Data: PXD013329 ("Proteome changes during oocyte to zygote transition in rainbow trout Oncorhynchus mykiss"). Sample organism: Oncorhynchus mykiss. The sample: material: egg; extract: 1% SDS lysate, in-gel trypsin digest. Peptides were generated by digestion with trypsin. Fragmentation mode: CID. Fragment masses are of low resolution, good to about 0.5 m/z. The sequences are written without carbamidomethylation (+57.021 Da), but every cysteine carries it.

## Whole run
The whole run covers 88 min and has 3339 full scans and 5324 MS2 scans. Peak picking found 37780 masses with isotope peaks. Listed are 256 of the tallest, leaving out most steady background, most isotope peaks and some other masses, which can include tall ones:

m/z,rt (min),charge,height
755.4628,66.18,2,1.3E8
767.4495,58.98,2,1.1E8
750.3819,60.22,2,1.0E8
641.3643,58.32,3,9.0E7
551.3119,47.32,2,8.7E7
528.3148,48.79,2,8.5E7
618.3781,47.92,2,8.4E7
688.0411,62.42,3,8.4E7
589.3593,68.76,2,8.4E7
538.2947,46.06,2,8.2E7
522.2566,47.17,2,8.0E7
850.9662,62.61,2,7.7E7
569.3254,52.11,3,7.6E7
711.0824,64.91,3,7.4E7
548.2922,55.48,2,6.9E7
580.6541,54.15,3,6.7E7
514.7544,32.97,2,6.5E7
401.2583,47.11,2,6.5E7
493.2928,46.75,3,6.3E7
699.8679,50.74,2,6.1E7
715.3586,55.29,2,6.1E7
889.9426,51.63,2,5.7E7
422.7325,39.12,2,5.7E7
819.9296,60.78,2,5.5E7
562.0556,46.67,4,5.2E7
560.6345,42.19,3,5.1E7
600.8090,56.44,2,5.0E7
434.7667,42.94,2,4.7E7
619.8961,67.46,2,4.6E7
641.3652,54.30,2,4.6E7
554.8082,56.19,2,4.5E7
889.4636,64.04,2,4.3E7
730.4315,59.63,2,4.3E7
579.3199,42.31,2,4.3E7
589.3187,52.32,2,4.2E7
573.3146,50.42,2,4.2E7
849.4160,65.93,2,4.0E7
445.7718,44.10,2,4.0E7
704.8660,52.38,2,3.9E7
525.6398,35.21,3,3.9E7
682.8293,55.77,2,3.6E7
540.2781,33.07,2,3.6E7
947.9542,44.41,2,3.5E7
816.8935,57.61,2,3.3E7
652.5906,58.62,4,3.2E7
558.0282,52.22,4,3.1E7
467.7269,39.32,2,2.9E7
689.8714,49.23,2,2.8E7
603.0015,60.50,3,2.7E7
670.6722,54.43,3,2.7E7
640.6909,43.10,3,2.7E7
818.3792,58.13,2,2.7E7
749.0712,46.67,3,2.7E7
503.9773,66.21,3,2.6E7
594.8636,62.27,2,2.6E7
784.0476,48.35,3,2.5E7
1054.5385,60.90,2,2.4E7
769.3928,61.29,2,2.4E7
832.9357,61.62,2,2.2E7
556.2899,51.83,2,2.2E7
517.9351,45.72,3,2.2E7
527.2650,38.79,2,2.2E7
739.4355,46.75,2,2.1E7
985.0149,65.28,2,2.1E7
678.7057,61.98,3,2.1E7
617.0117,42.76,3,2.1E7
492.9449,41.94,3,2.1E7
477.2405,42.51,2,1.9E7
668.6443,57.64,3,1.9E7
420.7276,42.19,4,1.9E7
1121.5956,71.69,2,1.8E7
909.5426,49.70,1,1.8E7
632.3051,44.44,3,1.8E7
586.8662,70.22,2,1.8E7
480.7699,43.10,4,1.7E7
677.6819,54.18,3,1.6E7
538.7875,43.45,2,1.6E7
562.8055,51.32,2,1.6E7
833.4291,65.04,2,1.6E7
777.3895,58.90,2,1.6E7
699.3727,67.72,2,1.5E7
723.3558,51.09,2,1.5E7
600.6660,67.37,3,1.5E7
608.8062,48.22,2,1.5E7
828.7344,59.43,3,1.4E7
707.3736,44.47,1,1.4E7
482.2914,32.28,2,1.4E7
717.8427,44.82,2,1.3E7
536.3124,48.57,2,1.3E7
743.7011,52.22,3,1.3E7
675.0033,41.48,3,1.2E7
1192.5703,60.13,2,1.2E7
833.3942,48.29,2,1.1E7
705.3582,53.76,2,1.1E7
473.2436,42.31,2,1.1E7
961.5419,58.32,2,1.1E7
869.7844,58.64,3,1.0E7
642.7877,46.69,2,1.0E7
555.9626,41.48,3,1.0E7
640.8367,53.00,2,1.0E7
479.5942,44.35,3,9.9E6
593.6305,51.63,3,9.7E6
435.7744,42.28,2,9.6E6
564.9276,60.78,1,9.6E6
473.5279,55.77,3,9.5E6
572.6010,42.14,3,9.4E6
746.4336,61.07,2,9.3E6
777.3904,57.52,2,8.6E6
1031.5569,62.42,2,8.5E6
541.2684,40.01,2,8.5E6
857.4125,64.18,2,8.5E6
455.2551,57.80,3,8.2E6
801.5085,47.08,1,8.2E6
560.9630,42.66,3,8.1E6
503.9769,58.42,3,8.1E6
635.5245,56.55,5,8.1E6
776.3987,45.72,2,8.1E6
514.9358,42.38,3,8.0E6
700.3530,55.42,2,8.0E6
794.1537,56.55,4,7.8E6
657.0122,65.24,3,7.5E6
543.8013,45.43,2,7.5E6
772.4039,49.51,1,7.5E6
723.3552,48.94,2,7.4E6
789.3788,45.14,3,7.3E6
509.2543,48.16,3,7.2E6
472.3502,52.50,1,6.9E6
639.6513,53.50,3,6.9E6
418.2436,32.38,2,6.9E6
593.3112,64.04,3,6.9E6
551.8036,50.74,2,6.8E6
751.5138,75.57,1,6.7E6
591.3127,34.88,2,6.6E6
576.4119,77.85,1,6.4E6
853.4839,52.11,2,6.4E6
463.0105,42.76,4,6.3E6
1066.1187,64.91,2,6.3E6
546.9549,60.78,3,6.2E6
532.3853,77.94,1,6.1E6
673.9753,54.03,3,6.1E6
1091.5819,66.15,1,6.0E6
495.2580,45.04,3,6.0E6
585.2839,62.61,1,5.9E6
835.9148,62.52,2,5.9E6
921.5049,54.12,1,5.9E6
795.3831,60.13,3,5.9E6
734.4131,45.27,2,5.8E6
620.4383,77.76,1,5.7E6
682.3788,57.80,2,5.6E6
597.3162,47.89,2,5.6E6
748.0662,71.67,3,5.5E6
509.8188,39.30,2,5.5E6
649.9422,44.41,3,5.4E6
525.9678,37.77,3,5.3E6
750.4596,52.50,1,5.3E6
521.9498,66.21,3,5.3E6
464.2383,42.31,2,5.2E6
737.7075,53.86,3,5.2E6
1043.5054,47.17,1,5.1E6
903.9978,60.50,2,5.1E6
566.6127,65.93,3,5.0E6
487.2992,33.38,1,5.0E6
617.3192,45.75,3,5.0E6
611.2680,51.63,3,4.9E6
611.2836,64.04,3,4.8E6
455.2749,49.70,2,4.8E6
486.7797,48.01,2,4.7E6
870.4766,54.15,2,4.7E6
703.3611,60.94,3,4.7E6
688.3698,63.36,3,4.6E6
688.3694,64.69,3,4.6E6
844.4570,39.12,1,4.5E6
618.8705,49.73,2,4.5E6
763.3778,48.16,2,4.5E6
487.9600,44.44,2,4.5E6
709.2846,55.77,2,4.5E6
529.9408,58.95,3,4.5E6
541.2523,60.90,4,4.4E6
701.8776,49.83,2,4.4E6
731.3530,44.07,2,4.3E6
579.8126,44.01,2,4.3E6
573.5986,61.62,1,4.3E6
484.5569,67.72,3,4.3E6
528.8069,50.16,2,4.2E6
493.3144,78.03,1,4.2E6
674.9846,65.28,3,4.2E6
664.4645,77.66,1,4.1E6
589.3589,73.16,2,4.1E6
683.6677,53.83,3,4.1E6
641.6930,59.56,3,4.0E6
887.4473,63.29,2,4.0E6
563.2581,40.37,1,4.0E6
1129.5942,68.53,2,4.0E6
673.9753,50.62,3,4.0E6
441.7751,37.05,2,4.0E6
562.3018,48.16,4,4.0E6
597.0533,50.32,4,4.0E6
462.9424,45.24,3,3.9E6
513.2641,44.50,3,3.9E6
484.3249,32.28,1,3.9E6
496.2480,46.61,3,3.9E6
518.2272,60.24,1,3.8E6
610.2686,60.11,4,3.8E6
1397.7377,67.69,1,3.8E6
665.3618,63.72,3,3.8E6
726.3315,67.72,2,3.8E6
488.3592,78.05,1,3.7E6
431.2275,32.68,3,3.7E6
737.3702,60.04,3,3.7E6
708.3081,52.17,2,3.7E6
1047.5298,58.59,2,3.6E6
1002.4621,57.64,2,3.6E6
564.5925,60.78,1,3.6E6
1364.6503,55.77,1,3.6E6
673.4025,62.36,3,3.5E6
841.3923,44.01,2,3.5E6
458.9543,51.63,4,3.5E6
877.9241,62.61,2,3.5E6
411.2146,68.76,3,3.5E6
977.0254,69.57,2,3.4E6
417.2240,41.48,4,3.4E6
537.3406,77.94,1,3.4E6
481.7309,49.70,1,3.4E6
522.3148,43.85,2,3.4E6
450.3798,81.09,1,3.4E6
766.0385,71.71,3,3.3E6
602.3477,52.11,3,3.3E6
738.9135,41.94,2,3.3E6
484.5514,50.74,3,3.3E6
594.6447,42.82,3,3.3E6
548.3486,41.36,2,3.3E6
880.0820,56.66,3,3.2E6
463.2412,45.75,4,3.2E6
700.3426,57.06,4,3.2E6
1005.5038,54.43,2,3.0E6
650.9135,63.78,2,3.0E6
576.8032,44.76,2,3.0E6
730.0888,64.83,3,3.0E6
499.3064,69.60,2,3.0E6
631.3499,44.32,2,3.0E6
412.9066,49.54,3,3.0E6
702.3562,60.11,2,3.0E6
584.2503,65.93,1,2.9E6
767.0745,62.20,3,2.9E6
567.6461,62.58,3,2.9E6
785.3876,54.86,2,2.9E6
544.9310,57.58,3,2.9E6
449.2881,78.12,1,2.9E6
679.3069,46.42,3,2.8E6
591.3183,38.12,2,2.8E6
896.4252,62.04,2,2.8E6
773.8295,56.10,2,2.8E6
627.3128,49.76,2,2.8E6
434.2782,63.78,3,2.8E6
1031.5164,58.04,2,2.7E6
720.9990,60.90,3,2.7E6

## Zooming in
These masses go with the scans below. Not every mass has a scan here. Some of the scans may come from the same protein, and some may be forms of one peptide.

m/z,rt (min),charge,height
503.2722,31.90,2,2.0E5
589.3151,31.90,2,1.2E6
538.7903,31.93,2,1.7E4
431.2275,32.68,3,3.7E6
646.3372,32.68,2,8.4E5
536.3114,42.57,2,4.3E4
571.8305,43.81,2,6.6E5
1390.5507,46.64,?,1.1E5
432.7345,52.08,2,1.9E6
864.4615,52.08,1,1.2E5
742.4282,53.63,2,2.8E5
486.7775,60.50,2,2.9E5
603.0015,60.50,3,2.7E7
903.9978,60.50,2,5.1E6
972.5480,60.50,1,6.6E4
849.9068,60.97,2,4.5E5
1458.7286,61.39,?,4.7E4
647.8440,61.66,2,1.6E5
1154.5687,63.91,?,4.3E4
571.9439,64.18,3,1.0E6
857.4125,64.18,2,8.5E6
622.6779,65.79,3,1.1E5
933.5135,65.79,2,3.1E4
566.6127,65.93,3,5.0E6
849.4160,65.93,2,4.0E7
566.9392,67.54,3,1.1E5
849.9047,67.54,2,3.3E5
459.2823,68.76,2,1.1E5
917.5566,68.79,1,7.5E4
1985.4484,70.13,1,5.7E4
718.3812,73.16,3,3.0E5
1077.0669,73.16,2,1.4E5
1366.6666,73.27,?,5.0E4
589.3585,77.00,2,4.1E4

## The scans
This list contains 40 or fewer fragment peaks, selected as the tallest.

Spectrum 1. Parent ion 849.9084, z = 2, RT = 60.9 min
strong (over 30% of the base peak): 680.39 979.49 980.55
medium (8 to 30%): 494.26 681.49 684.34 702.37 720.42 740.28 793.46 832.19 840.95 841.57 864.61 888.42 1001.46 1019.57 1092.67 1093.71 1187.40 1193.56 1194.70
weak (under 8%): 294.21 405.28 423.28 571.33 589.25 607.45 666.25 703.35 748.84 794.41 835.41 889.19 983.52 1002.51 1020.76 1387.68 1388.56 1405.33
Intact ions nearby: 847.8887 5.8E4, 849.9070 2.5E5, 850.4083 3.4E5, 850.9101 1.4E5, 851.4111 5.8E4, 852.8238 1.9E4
Interpreted peaks:
979.49 → y8
980.55 → y8 13C
680.39 → y5
702.37 → b7-H2O
793.46 → y6
840.95 → precursor-H2O²⁺
1193.56 → y10
1092.67 → y9
494.26 → y4
720.42 → b7
1093.71 → y9 13C
1194.70 → y10 13C
1001.46 → b10-H2O
888.42 → b9-H2O
681.49 → y5 13C
864.61 → y7
1187.40 → b11-H2O
1019.57 → b10
794.41 → y6 13C
1387.68 → b13-H2O
294.21 → y2
589.25 → b6-H2O
423.28 → y3
405.28 → y3-H2O
1020.76 → b10 13C
703.35 → b7-H2O 13C
835.41 → b8
748.84 → y13²⁺
607.45 → b6
Best hit: MASSETIN[+0.9840]AIWAEFK [99%]

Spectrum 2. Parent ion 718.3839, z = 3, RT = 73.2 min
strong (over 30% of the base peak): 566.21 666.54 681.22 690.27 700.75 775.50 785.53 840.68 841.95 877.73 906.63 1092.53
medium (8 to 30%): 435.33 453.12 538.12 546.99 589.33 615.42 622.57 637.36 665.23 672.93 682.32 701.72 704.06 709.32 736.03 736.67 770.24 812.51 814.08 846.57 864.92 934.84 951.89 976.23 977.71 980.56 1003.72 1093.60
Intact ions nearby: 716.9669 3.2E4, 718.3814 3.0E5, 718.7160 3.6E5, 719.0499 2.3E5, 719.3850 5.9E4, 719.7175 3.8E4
Interpreted peaks:
700.75 → y13²⁺
785.53 → y15²⁺
841.95 → y16²⁺
775.50 → y7
566.21 → b6-H2O
877.73 → y17²⁺
690.27 → b14²⁺
1092.53 → y10
546.99 → y10²⁺
615.42 → y11²⁺
453.12 → b5-H2O
736.03 → y14²⁺
589.33 → y5
1093.60 → y10 13C
665.23 → y12²⁺ or b7-H2O
846.57 → y8
Best hit: EAAQALVAAVHM[+15.9949]VAADLETVK [99%]

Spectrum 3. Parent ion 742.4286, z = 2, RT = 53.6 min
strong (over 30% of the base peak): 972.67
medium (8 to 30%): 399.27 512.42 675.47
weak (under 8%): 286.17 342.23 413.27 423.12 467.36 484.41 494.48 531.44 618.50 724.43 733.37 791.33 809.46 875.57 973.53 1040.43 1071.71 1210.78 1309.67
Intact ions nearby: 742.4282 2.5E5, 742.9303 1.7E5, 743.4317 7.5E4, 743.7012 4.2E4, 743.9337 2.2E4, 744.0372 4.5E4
Interpreted peaks:
972.67 → y10
512.42 → b5
675.47 → y7
484.41 → a5
1071.71 → y11
809.46 → b8
1309.67 → b14
733.37 → precursor-H2O²⁺
973.53 → y10 13C
1210.78 → b13
531.44 → y5
494.48 → b5-H2O
618.50 → y6
Best hit: ILDAVPSIGSSVAVR [99%]

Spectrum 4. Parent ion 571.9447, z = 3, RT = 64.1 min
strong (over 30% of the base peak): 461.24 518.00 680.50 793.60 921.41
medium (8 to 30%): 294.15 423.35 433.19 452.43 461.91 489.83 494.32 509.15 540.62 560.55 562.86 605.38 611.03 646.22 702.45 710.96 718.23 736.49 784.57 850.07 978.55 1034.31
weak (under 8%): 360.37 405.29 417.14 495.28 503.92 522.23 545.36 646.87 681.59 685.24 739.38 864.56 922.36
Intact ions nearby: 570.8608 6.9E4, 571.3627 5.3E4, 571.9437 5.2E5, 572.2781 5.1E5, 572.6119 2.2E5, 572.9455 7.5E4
Compared with scan 1, the neutral mass is about 15.01 Da heavier. The peaks in common include scan 1's y2, y3, y4, y5, y6 and y7.
Interpreted peaks:
680.50 → y5
461.24 → b9²⁺
518.00 → b10²⁺
793.60 → y6
921.41 → b9
710.96 → b13²⁺
978.55 → y8
423.35 → y3
611.03 → b11²⁺
646.22 → b12²⁺
494.32 → y4
736.49 → b7
489.83 → y8²⁺
452.43 → b9-H2O²⁺
605.38 → b6-H2O
433.19 → y7²⁺
294.15 → y2
495.28 → y4 13C
922.36 → b9 13C
681.59 → y5 13C
864.56 → y7
739.38 → y13-H2O²⁺
522.23 → b5
405.29 → y3-H2O
Best hit: M[+15.9949]ASSETINAIWAEFK [99%]

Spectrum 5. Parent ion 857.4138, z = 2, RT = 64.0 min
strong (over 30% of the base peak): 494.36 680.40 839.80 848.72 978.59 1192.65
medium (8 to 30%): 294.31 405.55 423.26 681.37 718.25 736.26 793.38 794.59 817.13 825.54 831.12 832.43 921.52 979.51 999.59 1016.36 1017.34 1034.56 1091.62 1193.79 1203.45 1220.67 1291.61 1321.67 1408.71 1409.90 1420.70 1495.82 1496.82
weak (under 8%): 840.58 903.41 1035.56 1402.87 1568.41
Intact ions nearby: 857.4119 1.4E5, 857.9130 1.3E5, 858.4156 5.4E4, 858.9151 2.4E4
The same neutral mass as scan 4, in a different charge state and at about the same time. Recurring here: that scan's b7, b9, y2, y3, y4, y5, y6 and y8.
Interpreted peaks:
680.40 → y5
978.59 → y8
848.72 → precursor-H2O²⁺
1192.65 → y10
494.36 → y4
681.37 → y5 13C
793.38 → y6
1091.62 → y9
1193.79 → y10 13C
979.51 → y8 13C
1034.56 → b10
1408.71 → y12
1409.90 → y12 13C
294.31 → y2
1495.82 → y13
1220.67 → b11
1321.67 → y11
736.26 → b7
921.52 → b9
1420.70 → b13
423.26 → y3
832.43 → b8-H2O
1291.61 → b12
1496.82 → y13 13C
1035.56 → b10 13C
1402.87 → b13-H2O
903.41 → b9-H2O
Best hit: M[+15.9949]ASSETINAIWAEFK [99%]

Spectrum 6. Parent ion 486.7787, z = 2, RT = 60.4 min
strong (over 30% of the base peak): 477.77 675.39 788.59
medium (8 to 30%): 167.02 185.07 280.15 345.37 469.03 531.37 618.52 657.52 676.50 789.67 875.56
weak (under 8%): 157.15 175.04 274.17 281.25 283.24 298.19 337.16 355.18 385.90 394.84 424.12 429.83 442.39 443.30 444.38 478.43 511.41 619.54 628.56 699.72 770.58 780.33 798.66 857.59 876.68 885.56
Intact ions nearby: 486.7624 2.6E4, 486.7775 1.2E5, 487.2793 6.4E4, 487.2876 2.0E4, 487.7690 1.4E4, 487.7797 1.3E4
Against scan 3, the neutral mass is about 511.30 Da lighter. Recurring here: scan 3's y5, y6 and y7. Moved by the same mass: that scan's b8 to 298.19 (b3 here), b14 to 798.66 (b9 here).
Interpreted peaks:
675.39 → y7
788.59 → y8
477.77 → precursor-H2O²⁺
618.52 → y6
875.56 → y9
531.37 → y5
676.50 → y7 13C
280.15 → b3-H2O
789.67 → y8 13C
185.07 → b2
345.37 → y3
167.02 → b2-H2O
657.52 → y7-H2O
444.38 → y4
298.19 → b3
175.04 → y1
857.59 → y9-H2O
876.68 → y9 13C
274.17 → y2
619.54 → y6 13C
424.12 → b5-H2O
442.39 → b5
337.16 → b4-H2O
798.66 → b9
511.41 → b6-H2O
394.84 → y8²⁺
628.56 → b7
780.33 → b9-H2O
355.18 → b4
Best hit: PSIGSSVAVR [99%]

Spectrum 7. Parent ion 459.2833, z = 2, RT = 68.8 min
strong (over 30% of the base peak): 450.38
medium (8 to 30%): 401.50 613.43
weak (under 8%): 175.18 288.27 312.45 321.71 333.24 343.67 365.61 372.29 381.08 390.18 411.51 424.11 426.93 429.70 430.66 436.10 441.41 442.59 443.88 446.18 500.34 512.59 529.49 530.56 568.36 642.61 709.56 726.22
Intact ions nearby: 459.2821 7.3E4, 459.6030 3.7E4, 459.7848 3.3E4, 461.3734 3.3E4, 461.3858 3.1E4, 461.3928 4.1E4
Interpreted peaks:
450.38 → precursor-H2O²⁺
401.50 → y3
613.43 → b5-NH3
288.27 → y2
529.49 → y4
500.34 → b4-NH3
372.29 → b3-NH3
321.71 → y5²⁺
642.61 → y5
175.18 → y1
530.56 → y4 13C
Best hit: QFIQLLR [99%]

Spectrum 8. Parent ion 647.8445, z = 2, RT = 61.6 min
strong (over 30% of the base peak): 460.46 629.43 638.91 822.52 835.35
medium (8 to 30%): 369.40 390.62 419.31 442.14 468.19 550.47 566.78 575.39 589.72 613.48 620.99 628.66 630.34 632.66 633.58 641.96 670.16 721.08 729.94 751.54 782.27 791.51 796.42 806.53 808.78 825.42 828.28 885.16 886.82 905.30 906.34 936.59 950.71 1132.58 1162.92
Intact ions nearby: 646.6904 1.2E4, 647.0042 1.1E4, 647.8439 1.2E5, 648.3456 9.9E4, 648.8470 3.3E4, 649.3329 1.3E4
Interpreted peaks:
835.35 → b7
460.46 → y5
638.91 → precursor-H2O²⁺
442.14 → y5-H2O
419.31 → b3-H2O
1132.58 → b10
550.47 → b4
Best hit: HWILDAVPSIGS [70%]

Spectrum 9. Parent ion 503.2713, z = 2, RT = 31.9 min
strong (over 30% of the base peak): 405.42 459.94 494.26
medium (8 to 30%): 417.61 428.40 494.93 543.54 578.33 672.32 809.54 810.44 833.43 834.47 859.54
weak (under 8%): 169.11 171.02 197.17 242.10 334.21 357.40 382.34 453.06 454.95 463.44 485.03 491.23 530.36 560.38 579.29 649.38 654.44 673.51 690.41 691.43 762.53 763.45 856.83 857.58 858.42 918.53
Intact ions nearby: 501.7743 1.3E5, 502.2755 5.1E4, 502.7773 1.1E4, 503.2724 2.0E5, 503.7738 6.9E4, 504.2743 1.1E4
Interpreted peaks:
405.42 → y7²⁺
494.26 → precursor-H2O²⁺
428.40 → y4
809.54 → y7
672.32 → y6
578.33 → b5
859.54 → b8
543.54 → y5
810.44 → y7 13C
649.38 → b6
673.51 → y6 13C
560.38 → b5-H2O
197.17 → b2
454.95 → y8²⁺
334.21 → b3
579.29 → b5 13C
654.44 → y6-H2O
357.40 → y3
463.44 → b4
Best hit: PVHEDAPLK [99%]

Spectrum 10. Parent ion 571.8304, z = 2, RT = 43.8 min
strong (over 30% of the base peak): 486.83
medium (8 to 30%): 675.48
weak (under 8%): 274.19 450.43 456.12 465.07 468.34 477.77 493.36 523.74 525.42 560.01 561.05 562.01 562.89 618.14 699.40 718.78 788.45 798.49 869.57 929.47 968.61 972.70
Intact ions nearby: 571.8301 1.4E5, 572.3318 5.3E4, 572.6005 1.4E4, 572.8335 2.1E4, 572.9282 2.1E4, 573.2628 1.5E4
Relative to scan 6, this peptide measures about 170.10 Da heavier. The peaks in common include scan 6's y7. Moved by the same mass: that scan's b3 to 468.34 (b5 here), b7 to 798.49 (b9 here), b9 to 968.61 (b11 here).
Interpreted peaks:
486.83 → y10²⁺
675.48 → y7
972.70 → y10
468.34 → b5
450.43 → b5-H2O
968.61 → b11
562.89 → precursor-H2O²⁺
798.49 → b9
869.57 → b10
699.40 → b8
Best hit: AVPSIGSSVAVR [99%]

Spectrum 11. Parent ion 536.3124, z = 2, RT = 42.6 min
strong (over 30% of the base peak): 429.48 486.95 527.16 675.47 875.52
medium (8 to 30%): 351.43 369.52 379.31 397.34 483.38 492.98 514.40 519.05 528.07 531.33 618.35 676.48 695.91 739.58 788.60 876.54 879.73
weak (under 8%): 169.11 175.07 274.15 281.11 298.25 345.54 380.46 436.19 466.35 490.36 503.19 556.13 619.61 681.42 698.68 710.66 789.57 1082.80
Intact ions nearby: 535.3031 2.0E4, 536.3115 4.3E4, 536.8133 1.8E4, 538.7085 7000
Relative to scan 10, this peptide measures about 71.04 Da lighter. Recurring here: scan 10's y7 and y10²⁺. Shifted by that mass: that scan's b5 to 397.34 (b4 here).
Interpreted peaks:
675.47 → y7
486.95 → y10²⁺
875.52 → y9
527.16 → precursor-H2O²⁺
429.48 → y9-H2O²⁺
676.48 → y7 13C
618.35 → y6
788.60 → y8
876.54 → y9 13C
397.34 → b4
531.33 → y5
379.31 → b4-H2O
514.40 → y5-NH3
436.19 → b5-H2O
175.07 → y1
789.57 → y8 13C
274.15 → y2
169.11 → a2
Best hit: VPSIGSSVAVR [99%]

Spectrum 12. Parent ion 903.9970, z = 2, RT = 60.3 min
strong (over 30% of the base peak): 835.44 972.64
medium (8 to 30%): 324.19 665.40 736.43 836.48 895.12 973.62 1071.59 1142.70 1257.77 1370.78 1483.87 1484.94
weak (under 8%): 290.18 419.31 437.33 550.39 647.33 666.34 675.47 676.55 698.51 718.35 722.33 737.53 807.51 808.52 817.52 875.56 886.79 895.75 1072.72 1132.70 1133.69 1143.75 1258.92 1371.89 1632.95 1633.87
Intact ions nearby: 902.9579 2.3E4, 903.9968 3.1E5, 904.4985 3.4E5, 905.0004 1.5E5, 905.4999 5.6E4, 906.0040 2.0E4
Relative to scan 3, this peptide measures about 323.14 Da heavier. Recurring here: scan 3's y7, y10 and y11. Shifted by that mass: that scan's b5 to 835.44 (b7 here), b8 to 1132.70 (b10 here), b14 to 1632.95 (b16 here).
Interpreted peaks:
972.64 → y10
835.44 → b7
973.62 → y10 13C
836.48 → b7 13C
1142.70 → y12
1071.59 → y11
895.12 → precursor-H2O²⁺
1483.87 → y15
1370.78 → y14
1484.94 → y15 13C
665.40 → b5
1257.77 → y13
736.43 → b6
324.19 → b2
675.47 → y7
1371.89 → y14 13C
1143.75 → y12 13C
1072.72 → y11 13C
895.75 → precursor-NH3²⁺
1258.92 → y13 13C
419.31 → b3-H2O
807.51 → a7
1132.70 → b10
550.39 → b4
737.53 → b6 13C
437.33 → b3
817.52 → b7-H2O
1632.95 → b16
647.33 → b5-H2O
666.34 → b5 13C
1133.69 → b10 13C
676.55 → y7 13C
875.56 → y9
1633.87 → b16 13C
718.35 → b6-H2O
Best hit: HWILDAVPSIGSSVAVR [99%]

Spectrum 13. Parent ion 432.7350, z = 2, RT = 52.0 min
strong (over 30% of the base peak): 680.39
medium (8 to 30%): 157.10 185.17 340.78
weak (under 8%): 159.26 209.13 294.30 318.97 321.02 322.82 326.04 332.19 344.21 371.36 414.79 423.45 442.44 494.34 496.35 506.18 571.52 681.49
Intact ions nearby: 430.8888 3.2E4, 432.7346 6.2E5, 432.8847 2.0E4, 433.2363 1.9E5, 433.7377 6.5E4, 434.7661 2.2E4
Compared with scan 1, this peptide measures about 834.35 Da lighter. The peaks in common include scan 1's y2, y3, y4 and y5. Shifted by that mass: scan 1's b10 to 185.17 (b2 here).
Interpreted peaks:
680.39 → y5
157.10 → a2
185.17 → b2
340.78 → y5²⁺
423.45 → y3
494.34 → y4
371.36 → b3
681.49 → y5 13C
294.30 → y2
Best hit: AIWAEFK [98%]

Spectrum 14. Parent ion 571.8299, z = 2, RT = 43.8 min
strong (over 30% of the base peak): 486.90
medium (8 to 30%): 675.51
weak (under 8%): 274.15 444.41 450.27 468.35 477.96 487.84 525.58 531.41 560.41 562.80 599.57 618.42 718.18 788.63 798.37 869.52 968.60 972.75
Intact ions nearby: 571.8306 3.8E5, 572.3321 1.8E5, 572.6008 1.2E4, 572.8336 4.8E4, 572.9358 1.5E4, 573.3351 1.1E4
The same precursor as scan 10 and at about the same time. Shared peaks include scan 10's b5, b10, b11, y7, y10 and y10²⁺.
Interpreted peaks:
486.90 → y10²⁺
675.51 → y7
972.75 → y10
562.80 → precursor-H2O²⁺
968.60 → b11
525.58 → b6
477.96 → y10-H2O²⁺
468.35 → b5
450.27 → b5-H2O
869.52 → b10
274.15 → y2
531.41 → y5
444.41 → y4
Best hit: AVPSIGSSVAVR [99%]

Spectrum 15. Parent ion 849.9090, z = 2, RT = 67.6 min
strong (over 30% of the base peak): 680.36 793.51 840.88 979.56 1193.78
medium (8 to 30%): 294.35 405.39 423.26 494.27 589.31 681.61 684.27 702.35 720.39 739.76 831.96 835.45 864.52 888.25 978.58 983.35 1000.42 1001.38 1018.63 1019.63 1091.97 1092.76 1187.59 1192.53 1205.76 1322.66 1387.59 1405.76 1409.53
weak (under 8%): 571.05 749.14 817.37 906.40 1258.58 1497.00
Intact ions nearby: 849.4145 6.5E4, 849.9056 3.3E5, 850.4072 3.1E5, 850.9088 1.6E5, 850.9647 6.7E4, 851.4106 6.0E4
The same precursor as scan 1, but 7 min later. Shared peaks include that scan's y4, y5, y6, y7, y8, y9, y10 and y13²⁺.
Interpreted peaks:
680.36 → y5
979.56 → y8
840.88 → precursor-H2O²⁺
1193.78 → y10
793.51 → y6
494.27 → y4
1092.76 → y9
864.52 → y7
702.35 → b7-H2O
1019.63 → b10
294.35 → y2
835.45 → b8
1187.59 → b11-H2O
1387.59 → b13-H2O
423.26 → y3
1205.76 → b11
1322.66 → y11
720.39 → b7
1405.76 → b13
589.31 → b6-H2O
405.39 → y3-H2O
1258.58 → b12-H2O
817.37 → b8-H2O
1497.00 → y13
749.14 → y13²⁺
906.40 → b9
Best hit: MASSETIN[+0.9840]AIWAEFK [99%]

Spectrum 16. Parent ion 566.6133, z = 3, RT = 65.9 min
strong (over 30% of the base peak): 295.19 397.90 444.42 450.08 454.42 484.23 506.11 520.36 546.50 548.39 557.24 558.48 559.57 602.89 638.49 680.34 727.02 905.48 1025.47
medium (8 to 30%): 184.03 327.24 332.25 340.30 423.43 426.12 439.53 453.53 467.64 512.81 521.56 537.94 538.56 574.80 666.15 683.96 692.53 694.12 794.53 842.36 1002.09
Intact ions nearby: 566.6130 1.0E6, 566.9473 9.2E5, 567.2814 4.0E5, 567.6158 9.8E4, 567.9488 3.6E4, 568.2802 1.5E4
Relative to scan 4, the neutral mass is about 15.99 Da lighter. Shared peaks include that scan's y3 and y5. Shifted by that mass, divided by the ion's charge: that scan's b5 to 506.11, b9 to 905.48, b9²⁺ to 453.53, b11²⁺ to 602.89, b12²⁺ to 638.49.
Interpreted peaks:
680.34 → y5
546.50 → y9²⁺
444.42 → b9-H2O²⁺
638.49 → b12²⁺
602.89 → b11²⁺
506.11 → b5
905.48 → b9
453.53 → b9²⁺
423.43 → y3
694.12 → b13-H2O²⁺
Best hit: MASSETINAIWAEFK [50%]

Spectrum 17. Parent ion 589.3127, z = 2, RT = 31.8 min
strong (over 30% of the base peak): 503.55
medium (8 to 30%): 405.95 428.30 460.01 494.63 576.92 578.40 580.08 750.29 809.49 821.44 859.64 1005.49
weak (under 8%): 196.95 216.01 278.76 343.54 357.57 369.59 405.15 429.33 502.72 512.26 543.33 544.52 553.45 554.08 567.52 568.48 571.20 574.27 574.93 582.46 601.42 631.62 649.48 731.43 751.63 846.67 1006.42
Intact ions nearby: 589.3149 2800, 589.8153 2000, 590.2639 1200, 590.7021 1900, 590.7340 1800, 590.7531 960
Against scan 9, this peptide measures about 172.08 Da heavier. The two peak together, so the shorter may have broken off the longer in the ion source. Shared peaks include scan 9's y4, y5, y7 and y7²⁺. Moved by the same mass: that scan's b5 to 750.29 (b7 here), b6 to 821.44 (b8 here).
Interpreted peaks:
503.55 → y9²⁺
809.49 → y7
750.29 → b7
428.30 → y4
580.08 → precursor-H2O²⁺
1005.49 → y9
460.01 → b9²⁺
821.44 → b8
543.33 → y5
1006.42 → y9 13C
429.33 → y4 13C
405.15 → y7²⁺
544.52 → y5 13C
Best hit: TAPVHEDAPLK [99%]

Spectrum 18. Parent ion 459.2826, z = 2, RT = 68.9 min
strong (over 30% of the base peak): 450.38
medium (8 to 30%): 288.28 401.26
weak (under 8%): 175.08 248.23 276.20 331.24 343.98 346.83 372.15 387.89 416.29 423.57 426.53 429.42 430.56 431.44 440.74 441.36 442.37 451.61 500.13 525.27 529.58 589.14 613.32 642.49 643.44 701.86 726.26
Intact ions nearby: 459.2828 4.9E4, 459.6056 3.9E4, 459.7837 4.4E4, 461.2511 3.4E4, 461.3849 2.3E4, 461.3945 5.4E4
The same precursor as scan 7 and at about the same time. Shared peaks include scan 7's y1, y2, y3 and y5.
Interpreted peaks:
450.38 → precursor-H2O²⁺
401.26 → y3
288.28 → y2
613.32 → b5-NH3
175.08 → y1
372.15 → b3-NH3
642.49 → y5
643.44 → y5 13C
Best hit: QFIQLLR [99%]

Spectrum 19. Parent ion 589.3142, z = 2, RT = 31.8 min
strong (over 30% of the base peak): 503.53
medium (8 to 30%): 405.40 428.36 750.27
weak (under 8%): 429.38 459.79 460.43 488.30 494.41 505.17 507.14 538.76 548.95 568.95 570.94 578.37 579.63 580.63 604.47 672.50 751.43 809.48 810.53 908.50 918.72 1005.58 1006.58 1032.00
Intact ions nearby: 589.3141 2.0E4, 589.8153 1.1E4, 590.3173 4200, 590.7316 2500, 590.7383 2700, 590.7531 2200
The same precursor as scan 17 and at about the same time. The peaks in common include scan 17's b7, b9²⁺, y4, y7, y7²⁺, y9 and y9²⁺.
Interpreted peaks:
503.53 → y9²⁺
750.27 → b7
428.36 → y4
405.40 → y7²⁺
1005.58 → y9
494.41 → y9-H2O²⁺
459.79 → b9²⁺
809.48 → y7
672.50 → y6
429.38 → y4 13C
751.43 → b7 13C
810.53 → y7 13C
538.76 → y10²⁺
1006.58 → y9 13C
Best hit: TAPVHEDAPLK [99%]

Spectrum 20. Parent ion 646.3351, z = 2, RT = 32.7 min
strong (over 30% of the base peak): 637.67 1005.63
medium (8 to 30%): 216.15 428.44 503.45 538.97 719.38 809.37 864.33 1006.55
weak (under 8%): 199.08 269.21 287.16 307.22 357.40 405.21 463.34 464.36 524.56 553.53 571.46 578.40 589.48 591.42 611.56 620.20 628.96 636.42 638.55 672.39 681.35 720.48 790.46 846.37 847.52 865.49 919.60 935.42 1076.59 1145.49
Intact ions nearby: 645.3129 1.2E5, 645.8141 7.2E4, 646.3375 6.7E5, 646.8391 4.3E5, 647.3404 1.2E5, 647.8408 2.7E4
Compared with scan 19, the neutral mass is about 114.04 Da heavier. Recurring here: scan 19's y4, y6, y7, y7²⁺, y9, y9²⁺ and y10²⁺. Shifted by that mass: that scan's b7 to 864.33 (b8 here).
Interpreted peaks:
637.67 → precursor-H2O²⁺
1005.63 → y9
538.97 → y10²⁺
428.44 → y4
864.33 → b8
503.45 → y9²⁺
1006.55 → y9 13C
216.15 → b2
809.37 → y7
620.20 → b6
935.42 → b9
1076.59 → y10
1145.49 → b11
672.39 → y6
357.40 → y3
405.21 → y7²⁺
865.49 → b8 13C
589.48 → y11²⁺
287.16 → b3
847.52 → b8-NH3
846.37 → b8-H2O
269.21 → b3-H2O
199.08 → b2-NH3
Best hit: NTAPVHEDAPLK [99%]

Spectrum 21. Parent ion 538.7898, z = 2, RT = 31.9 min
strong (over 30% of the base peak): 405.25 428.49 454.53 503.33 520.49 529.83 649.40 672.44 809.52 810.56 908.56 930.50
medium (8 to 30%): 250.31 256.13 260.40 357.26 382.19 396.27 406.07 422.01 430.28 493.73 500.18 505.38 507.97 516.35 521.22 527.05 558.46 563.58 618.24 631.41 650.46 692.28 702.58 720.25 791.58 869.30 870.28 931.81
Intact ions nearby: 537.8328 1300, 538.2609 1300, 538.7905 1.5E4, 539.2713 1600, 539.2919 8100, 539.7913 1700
Against scan 9, the neutral mass is about 71.04 Da heavier. The two peak together, so the shorter may have broken off the longer in the ion source. Recurring here: that scan's y3, y4, y6 and y7. Shifted by that mass: that scan's b3 to 405.25 (b4 here), b5 to 649.40 (b6 here), b8 to 930.50 (b9 here).
Interpreted peaks:
529.83 → precursor-H2O²⁺
405.25 → b4
428.49 → y4
809.52 → y7
649.40 → b6
930.50 → b9
908.56 → y8
672.44 → y6
810.56 → y7 13C
503.33 → y9²⁺
650.46 → b6 13C
406.07 → b4 13C
357.26 → y3
250.31 → b3-H2O
260.40 → y2
631.41 → b6-H2O
516.35 → b5-H2O
Best hit: APVHEDAPLK [99%]

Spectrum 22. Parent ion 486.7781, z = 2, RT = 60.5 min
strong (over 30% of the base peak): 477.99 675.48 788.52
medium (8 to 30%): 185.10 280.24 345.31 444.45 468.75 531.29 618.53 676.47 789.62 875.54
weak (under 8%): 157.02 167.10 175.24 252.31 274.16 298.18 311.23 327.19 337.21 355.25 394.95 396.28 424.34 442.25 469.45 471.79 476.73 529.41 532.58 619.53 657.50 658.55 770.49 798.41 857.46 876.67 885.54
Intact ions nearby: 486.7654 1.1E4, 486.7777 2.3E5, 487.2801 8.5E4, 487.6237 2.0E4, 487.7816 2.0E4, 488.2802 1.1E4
Same precursor as scan 6 and at about the same time. Shared peaks include scan 6's y3, y4, y5, y6, y7, y8, y8²⁺ and y9.
Interpreted peaks:
675.48 → y7
788.52 → y8
477.99 → precursor-H2O²⁺
618.53 → y6
875.54 → y9
531.29 → y5
676.47 → y7 13C
185.10 → b2
345.31 → y3
789.62 → y8 13C
280.24 → b3-H2O
444.45 → y4
167.10 → b2-H2O
175.24 → y1
424.34 → b5-H2O
298.18 → b3
355.25 → b4
442.25 → b5
274.16 → y2
857.46 → y9-H2O
619.53 → y6 13C
529.41 → b6
876.67 → y9 13C
798.41 → b9
394.95 → y8²⁺
337.21 → b4-H2O
657.50 → y7-H2O
Best hit: PSIGSSVAVR [99%]

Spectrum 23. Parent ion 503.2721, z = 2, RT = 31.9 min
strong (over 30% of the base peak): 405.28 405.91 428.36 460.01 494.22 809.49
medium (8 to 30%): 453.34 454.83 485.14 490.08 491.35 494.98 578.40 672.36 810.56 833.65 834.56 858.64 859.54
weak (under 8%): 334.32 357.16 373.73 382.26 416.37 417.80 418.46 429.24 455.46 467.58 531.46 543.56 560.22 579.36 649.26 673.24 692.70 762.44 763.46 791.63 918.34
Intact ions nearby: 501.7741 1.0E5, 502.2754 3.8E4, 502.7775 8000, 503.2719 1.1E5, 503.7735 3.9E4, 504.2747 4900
Same precursor as scan 9 and at about the same time. The peaks in common include scan 9's b5, b6, b8, y4, y6, y7, y7²⁺ and y8²⁺.
Interpreted peaks:
405.28 → y7²⁺
494.22 → precursor-H2O²⁺
809.49 → y7
428.36 → y4
454.83 → y8²⁺
578.40 → b5
672.36 → y6
859.54 → b8
810.56 → y7 13C
334.32 → b3
649.26 → b6
673.24 → y6 13C
579.36 → b5 13C
429.24 → y4 13C
791.63 → y7-H2O
Best hit: PVHEDAPLK [99%]

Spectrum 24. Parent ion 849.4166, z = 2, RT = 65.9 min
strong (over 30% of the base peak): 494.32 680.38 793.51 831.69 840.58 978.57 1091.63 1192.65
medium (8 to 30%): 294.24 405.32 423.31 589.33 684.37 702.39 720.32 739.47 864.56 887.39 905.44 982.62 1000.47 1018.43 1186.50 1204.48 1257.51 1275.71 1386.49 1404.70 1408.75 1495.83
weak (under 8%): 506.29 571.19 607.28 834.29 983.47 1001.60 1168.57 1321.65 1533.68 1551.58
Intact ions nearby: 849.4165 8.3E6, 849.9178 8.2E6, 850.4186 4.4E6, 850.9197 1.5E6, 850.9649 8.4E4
Against scan 1, the neutral mass is about 0.98 Da lighter. Shared peaks include that scan's b6, b7, y2, y3, y4, y5, y6 and y7.
Interpreted peaks:
680.38 → y5
978.57 → y8
1192.65 → y10
840.58 → precursor-H2O²⁺
494.32 → y4
793.51 → y6
1091.63 → y9
1000.47 → b10-H2O
864.56 → y7
1018.43 → b10
1186.50 → b11-H2O
702.39 → b7-H2O
1204.48 → b11
1404.70 → b13
1257.51 → b12-H2O
423.31 → y3
294.24 → y2
405.32 → y3-H2O
739.47 → y13-H2O²⁺
720.32 → b7
1408.75 → y12
589.33 → b6-H2O
887.39 → b9-H2O
1495.83 → y13
1275.71 → b12
905.44 → b9
1321.65 → y11
834.29 → b8
607.28 → b6
1533.68 → b14-H2O
506.29 → b5
1551.58 → b14
Best hit: MASSETINAIWAEFK [99%]

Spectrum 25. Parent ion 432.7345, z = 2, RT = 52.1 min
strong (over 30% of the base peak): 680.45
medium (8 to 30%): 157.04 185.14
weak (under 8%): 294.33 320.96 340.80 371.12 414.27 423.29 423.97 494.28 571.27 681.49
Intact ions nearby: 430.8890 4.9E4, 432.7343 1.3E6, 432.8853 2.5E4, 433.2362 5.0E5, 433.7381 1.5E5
The same precursor as scan 13 and at about the same time. The peaks in common include scan 13's b2, y2, y3, y4, y5 and y5²⁺.
Interpreted peaks:
680.45 → y5
185.14 → b2
157.04 → a2
340.80 → y5²⁺
494.28 → y4
294.33 → y2
423.97 → precursor-H2O²⁺
571.27 → b5
681.49 → y5 13C
423.29 → y3
Best hit: AIWAEFK [99%]

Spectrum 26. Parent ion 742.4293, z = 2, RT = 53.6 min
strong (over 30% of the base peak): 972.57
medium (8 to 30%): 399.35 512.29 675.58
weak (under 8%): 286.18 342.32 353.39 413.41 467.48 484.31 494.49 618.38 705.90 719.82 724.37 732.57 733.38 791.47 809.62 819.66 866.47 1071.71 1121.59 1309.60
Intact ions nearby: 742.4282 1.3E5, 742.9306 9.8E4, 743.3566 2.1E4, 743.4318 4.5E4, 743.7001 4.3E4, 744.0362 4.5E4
The same precursor as scan 3 and at about the same time. Shared peaks include scan 3's b5, b8, b14, y6, y7, y10 and y11.
Interpreted peaks:
972.57 → y10
512.29 → b5
675.58 → y7
484.31 → a5
1071.71 → y11
1309.60 → b14
809.62 → b8
413.41 → b4
618.38 → y6
866.47 → b9
791.47 → b8-H2O
Best hit: ILDAVPSIGSSVAVR [90%]

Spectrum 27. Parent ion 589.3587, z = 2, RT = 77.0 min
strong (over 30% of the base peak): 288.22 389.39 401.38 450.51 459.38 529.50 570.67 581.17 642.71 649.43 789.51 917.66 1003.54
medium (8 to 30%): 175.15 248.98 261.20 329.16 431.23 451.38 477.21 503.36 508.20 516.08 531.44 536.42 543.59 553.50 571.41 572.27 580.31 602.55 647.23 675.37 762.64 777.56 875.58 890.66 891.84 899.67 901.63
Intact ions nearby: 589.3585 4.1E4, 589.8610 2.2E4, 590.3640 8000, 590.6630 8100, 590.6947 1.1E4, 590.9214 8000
Relative to scan 7, the neutral mass is about 260.15 Da heavier. Recurring here: scan 7's y1, y2, y3, y4 and y5.
Interpreted peaks:
917.66 → y7
789.51 → y6
459.38 → y7²⁺
529.50 → y4
401.38 → y3
642.71 → y5
389.39 → b3
649.43 → b5
288.22 → y2
516.08 → y8²⁺
536.42 → b4
890.66 → b7
777.56 → b6
261.20 → b2
891.84 → b7 13C
899.67 → y7-H2O
175.15 → y1
580.31 → precursor-H2O²⁺
Best hit: FLQFIQLLR [99%]

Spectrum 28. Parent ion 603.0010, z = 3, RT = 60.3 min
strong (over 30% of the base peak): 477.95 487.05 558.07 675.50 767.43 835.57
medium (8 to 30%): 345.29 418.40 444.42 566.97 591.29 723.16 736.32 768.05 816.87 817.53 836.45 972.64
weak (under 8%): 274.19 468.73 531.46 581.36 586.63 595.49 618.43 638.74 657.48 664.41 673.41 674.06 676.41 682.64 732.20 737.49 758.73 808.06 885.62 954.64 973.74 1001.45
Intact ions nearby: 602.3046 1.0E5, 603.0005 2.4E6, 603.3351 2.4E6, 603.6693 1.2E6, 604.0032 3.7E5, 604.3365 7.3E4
The same neutral mass as scan 12, at another charge and at about the same time. The peaks in common include that scan's b6, y7 and y10.
Interpreted peaks:
487.05 → y10²⁺
835.57 → b7 or y16²⁺
558.07 → b10-H2O²⁺
675.50 → y7
477.95 → y10-H2O²⁺
767.43 → b15²⁺
816.87 → b16²⁺
972.64 → y10
723.16 → b14-H2O²⁺
566.97 → b10²⁺
736.32 → b6
418.40 → b7²⁺
444.42 → y4
345.29 → y3
274.19 → y2
732.20 → b14²⁺
618.43 → y6
676.41 → y7 13C
673.41 → b13-H2O²⁺
682.64 → b13²⁺
531.46 → y5
954.64 → y10-H2O
808.06 → b16-H2O²⁺
595.49 → b11²⁺
657.48 → y7-H2O
973.74 → y10 13C
737.49 → b6 13C
Best hit: HWILDAVPSIGSSVAVR [99%]

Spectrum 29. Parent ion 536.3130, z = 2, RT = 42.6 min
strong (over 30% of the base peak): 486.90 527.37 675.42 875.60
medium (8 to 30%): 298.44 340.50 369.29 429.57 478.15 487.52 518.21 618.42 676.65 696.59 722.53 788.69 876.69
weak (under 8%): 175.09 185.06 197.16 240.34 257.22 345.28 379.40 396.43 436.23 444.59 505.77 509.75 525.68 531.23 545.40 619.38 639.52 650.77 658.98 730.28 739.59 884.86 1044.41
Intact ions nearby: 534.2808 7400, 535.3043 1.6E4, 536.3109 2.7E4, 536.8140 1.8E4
The same precursor as scan 11 and at about the same time. Recurring here: that scan's y1, y5, y6, y7, y8, y9 and y10²⁺.
Interpreted peaks:
675.42 → y7
486.90 → y10²⁺
527.37 → precursor-H2O²⁺
875.60 → y9
618.42 → y6
788.69 → y8
429.57 → y9-H2O²⁺
876.69 → y9 13C
369.29 → a4
531.23 → y5
379.40 → b4-H2O
444.59 → y4
175.09 → y1
619.38 → y6 13C
436.23 → b5-H2O
197.16 → b2
345.28 → y3
Best hit: VPSIGSSVAVR [99%]

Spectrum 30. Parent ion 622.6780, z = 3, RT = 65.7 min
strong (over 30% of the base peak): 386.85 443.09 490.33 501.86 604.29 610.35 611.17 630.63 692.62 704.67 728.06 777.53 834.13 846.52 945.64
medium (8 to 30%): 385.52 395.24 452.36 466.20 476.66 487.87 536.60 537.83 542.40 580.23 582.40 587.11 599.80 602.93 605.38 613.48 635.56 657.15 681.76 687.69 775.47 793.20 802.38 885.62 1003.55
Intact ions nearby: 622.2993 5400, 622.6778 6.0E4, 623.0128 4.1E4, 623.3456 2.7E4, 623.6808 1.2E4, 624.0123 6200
Interpreted peaks:
728.06 → y14²⁺
846.52 → y8
834.13 → y16²⁺
692.62 → y13²⁺
704.67 → y6
945.64 → y9
630.63 → b13-H2O²⁺
777.53 → y15²⁺
657.15 → y12²⁺
775.47 → y7
452.36 → b9-H2O²⁺
395.24 → b4-NH3
580.23 → y17³⁺
Best hit: QALVAAVHMVAADLETVK [99%]

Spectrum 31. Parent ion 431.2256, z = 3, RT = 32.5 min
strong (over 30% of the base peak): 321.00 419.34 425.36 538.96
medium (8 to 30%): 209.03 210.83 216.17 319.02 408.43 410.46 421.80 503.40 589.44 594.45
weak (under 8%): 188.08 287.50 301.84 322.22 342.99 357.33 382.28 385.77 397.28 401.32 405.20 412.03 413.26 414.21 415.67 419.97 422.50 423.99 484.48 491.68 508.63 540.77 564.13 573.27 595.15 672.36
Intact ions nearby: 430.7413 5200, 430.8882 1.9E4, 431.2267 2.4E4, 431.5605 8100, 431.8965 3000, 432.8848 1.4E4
Same neutral mass as scan 20, in a different charge state and at about the same time. Shared peaks include scan 20's b2, y3, y6, y7²⁺, y9²⁺, y10²⁺ and y11²⁺.
Interpreted peaks:
538.96 → y10²⁺
425.36 → precursor-H2O³⁺
503.40 → y9²⁺
216.17 → b2
589.44 → y11²⁺
188.08 → a2
405.20 → y7²⁺
672.36 → y6
573.27 → b11²⁺
357.33 → y3
Best hit: NTAPVHEDAPLK [99%]

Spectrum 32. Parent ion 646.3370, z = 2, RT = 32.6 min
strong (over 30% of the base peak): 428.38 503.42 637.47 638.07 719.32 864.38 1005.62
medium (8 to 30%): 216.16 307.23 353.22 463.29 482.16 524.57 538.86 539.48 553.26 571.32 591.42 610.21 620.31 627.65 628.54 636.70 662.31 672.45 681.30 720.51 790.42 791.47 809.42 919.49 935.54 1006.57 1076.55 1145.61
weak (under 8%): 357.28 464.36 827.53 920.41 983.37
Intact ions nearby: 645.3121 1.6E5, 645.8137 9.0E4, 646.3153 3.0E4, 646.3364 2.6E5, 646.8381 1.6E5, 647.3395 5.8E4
Same precursor as scan 20 and at about the same time. Recurring here: scan 20's y3, y4, y6, y7, y9, y9²⁺, y10 and y10²⁺.
Interpreted peaks:
1005.62 → y9
637.47 → precursor-H2O²⁺
428.38 → y4
864.38 → b8
503.42 → y9²⁺
538.86 → y10²⁺
809.42 → y7
1006.57 → y9 13C
1076.55 → y10
620.31 → b6
216.16 → b2
935.54 → b9
1145.61 → b11
672.45 → y6
357.28 → y3
Best hit: NTAPVHEDAPLK [99%]

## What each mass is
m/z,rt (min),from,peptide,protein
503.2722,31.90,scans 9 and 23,PVHEDAPLK,vtg1
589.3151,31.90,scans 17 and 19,TAPVHEDAPLK,vtg1
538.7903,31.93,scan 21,APVHEDAPLK,vtg1
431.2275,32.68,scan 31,NTAPVHEDAPLK,vtg1
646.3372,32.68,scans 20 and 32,NTAPVHEDAPLK,vtg1
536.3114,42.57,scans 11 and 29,VPSIGSSVAVR,vtg1
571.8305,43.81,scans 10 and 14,AVPSIGSSVAVR,vtg1
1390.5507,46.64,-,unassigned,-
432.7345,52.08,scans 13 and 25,AIWAEFK,vtg1
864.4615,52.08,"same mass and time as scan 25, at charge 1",AIWAEFK,vtg1
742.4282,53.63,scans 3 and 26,ILDAVPSIGSSVAVR,vtg1
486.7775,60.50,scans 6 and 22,PSIGSSVAVR,vtg1
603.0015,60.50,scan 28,HWILDAVPSIGSSVAVR,vtg1
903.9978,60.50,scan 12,HWILDAVPSIGSSVAVR,vtg1
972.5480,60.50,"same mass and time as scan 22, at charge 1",PSIGSSVAVR,vtg1
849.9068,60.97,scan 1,MASSETIN[+0.9840]AIWAEFK,vtg1
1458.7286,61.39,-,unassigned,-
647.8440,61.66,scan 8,HWILDAVPSIGS (uncertain),"vtg1, if the peptide is right"
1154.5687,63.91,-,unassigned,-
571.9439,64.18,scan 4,M[+15.9949]ASSETINAIWAEFK,vtg1
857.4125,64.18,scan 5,M[+15.9949]ASSETINAIWAEFK,vtg1
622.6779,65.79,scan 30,QALVAAVHMVAADLETVK,vtg1
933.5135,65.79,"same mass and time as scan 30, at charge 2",QALVAAVHMVAADLETVK,vtg1
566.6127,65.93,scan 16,MASSETINAIWAEFK (uncertain),"vtg1, if the peptide is right"
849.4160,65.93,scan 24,MASSETINAIWAEFK,vtg1
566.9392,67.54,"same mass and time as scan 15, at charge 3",MASSETIN[+0.9840]AIWAEFK,vtg1
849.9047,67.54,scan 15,MASSETIN[+0.9840]AIWAEFK,vtg1
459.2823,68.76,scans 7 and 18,QFIQLLR,vtg1
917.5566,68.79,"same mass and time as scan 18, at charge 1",QFIQLLR,vtg1
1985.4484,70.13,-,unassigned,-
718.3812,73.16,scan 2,EAAQALVAAVHM[+15.9949]VAADLETVK,vtg1
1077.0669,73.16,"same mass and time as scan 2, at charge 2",EAAQALVAAVHM[+15.9949]VAADLETVK,vtg1
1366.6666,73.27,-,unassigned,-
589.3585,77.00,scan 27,FLQFIQLLR,vtg1

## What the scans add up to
- Scans 1, 2, 3, 4, 5, 6, 7, 9, 10, 11, 12, 13, 14, 15, 17, 18, 19, 20, 21, 22, 23, 24, 25, 26, 27, 28, 29, 30, 31 and 32: 15 peptides of Vitellogenin (vtg1, Q92093). These scans cover residues 321-356, 363-379 and 394-414 of its 1659 residues. Scans 8 and 16 may belong here too.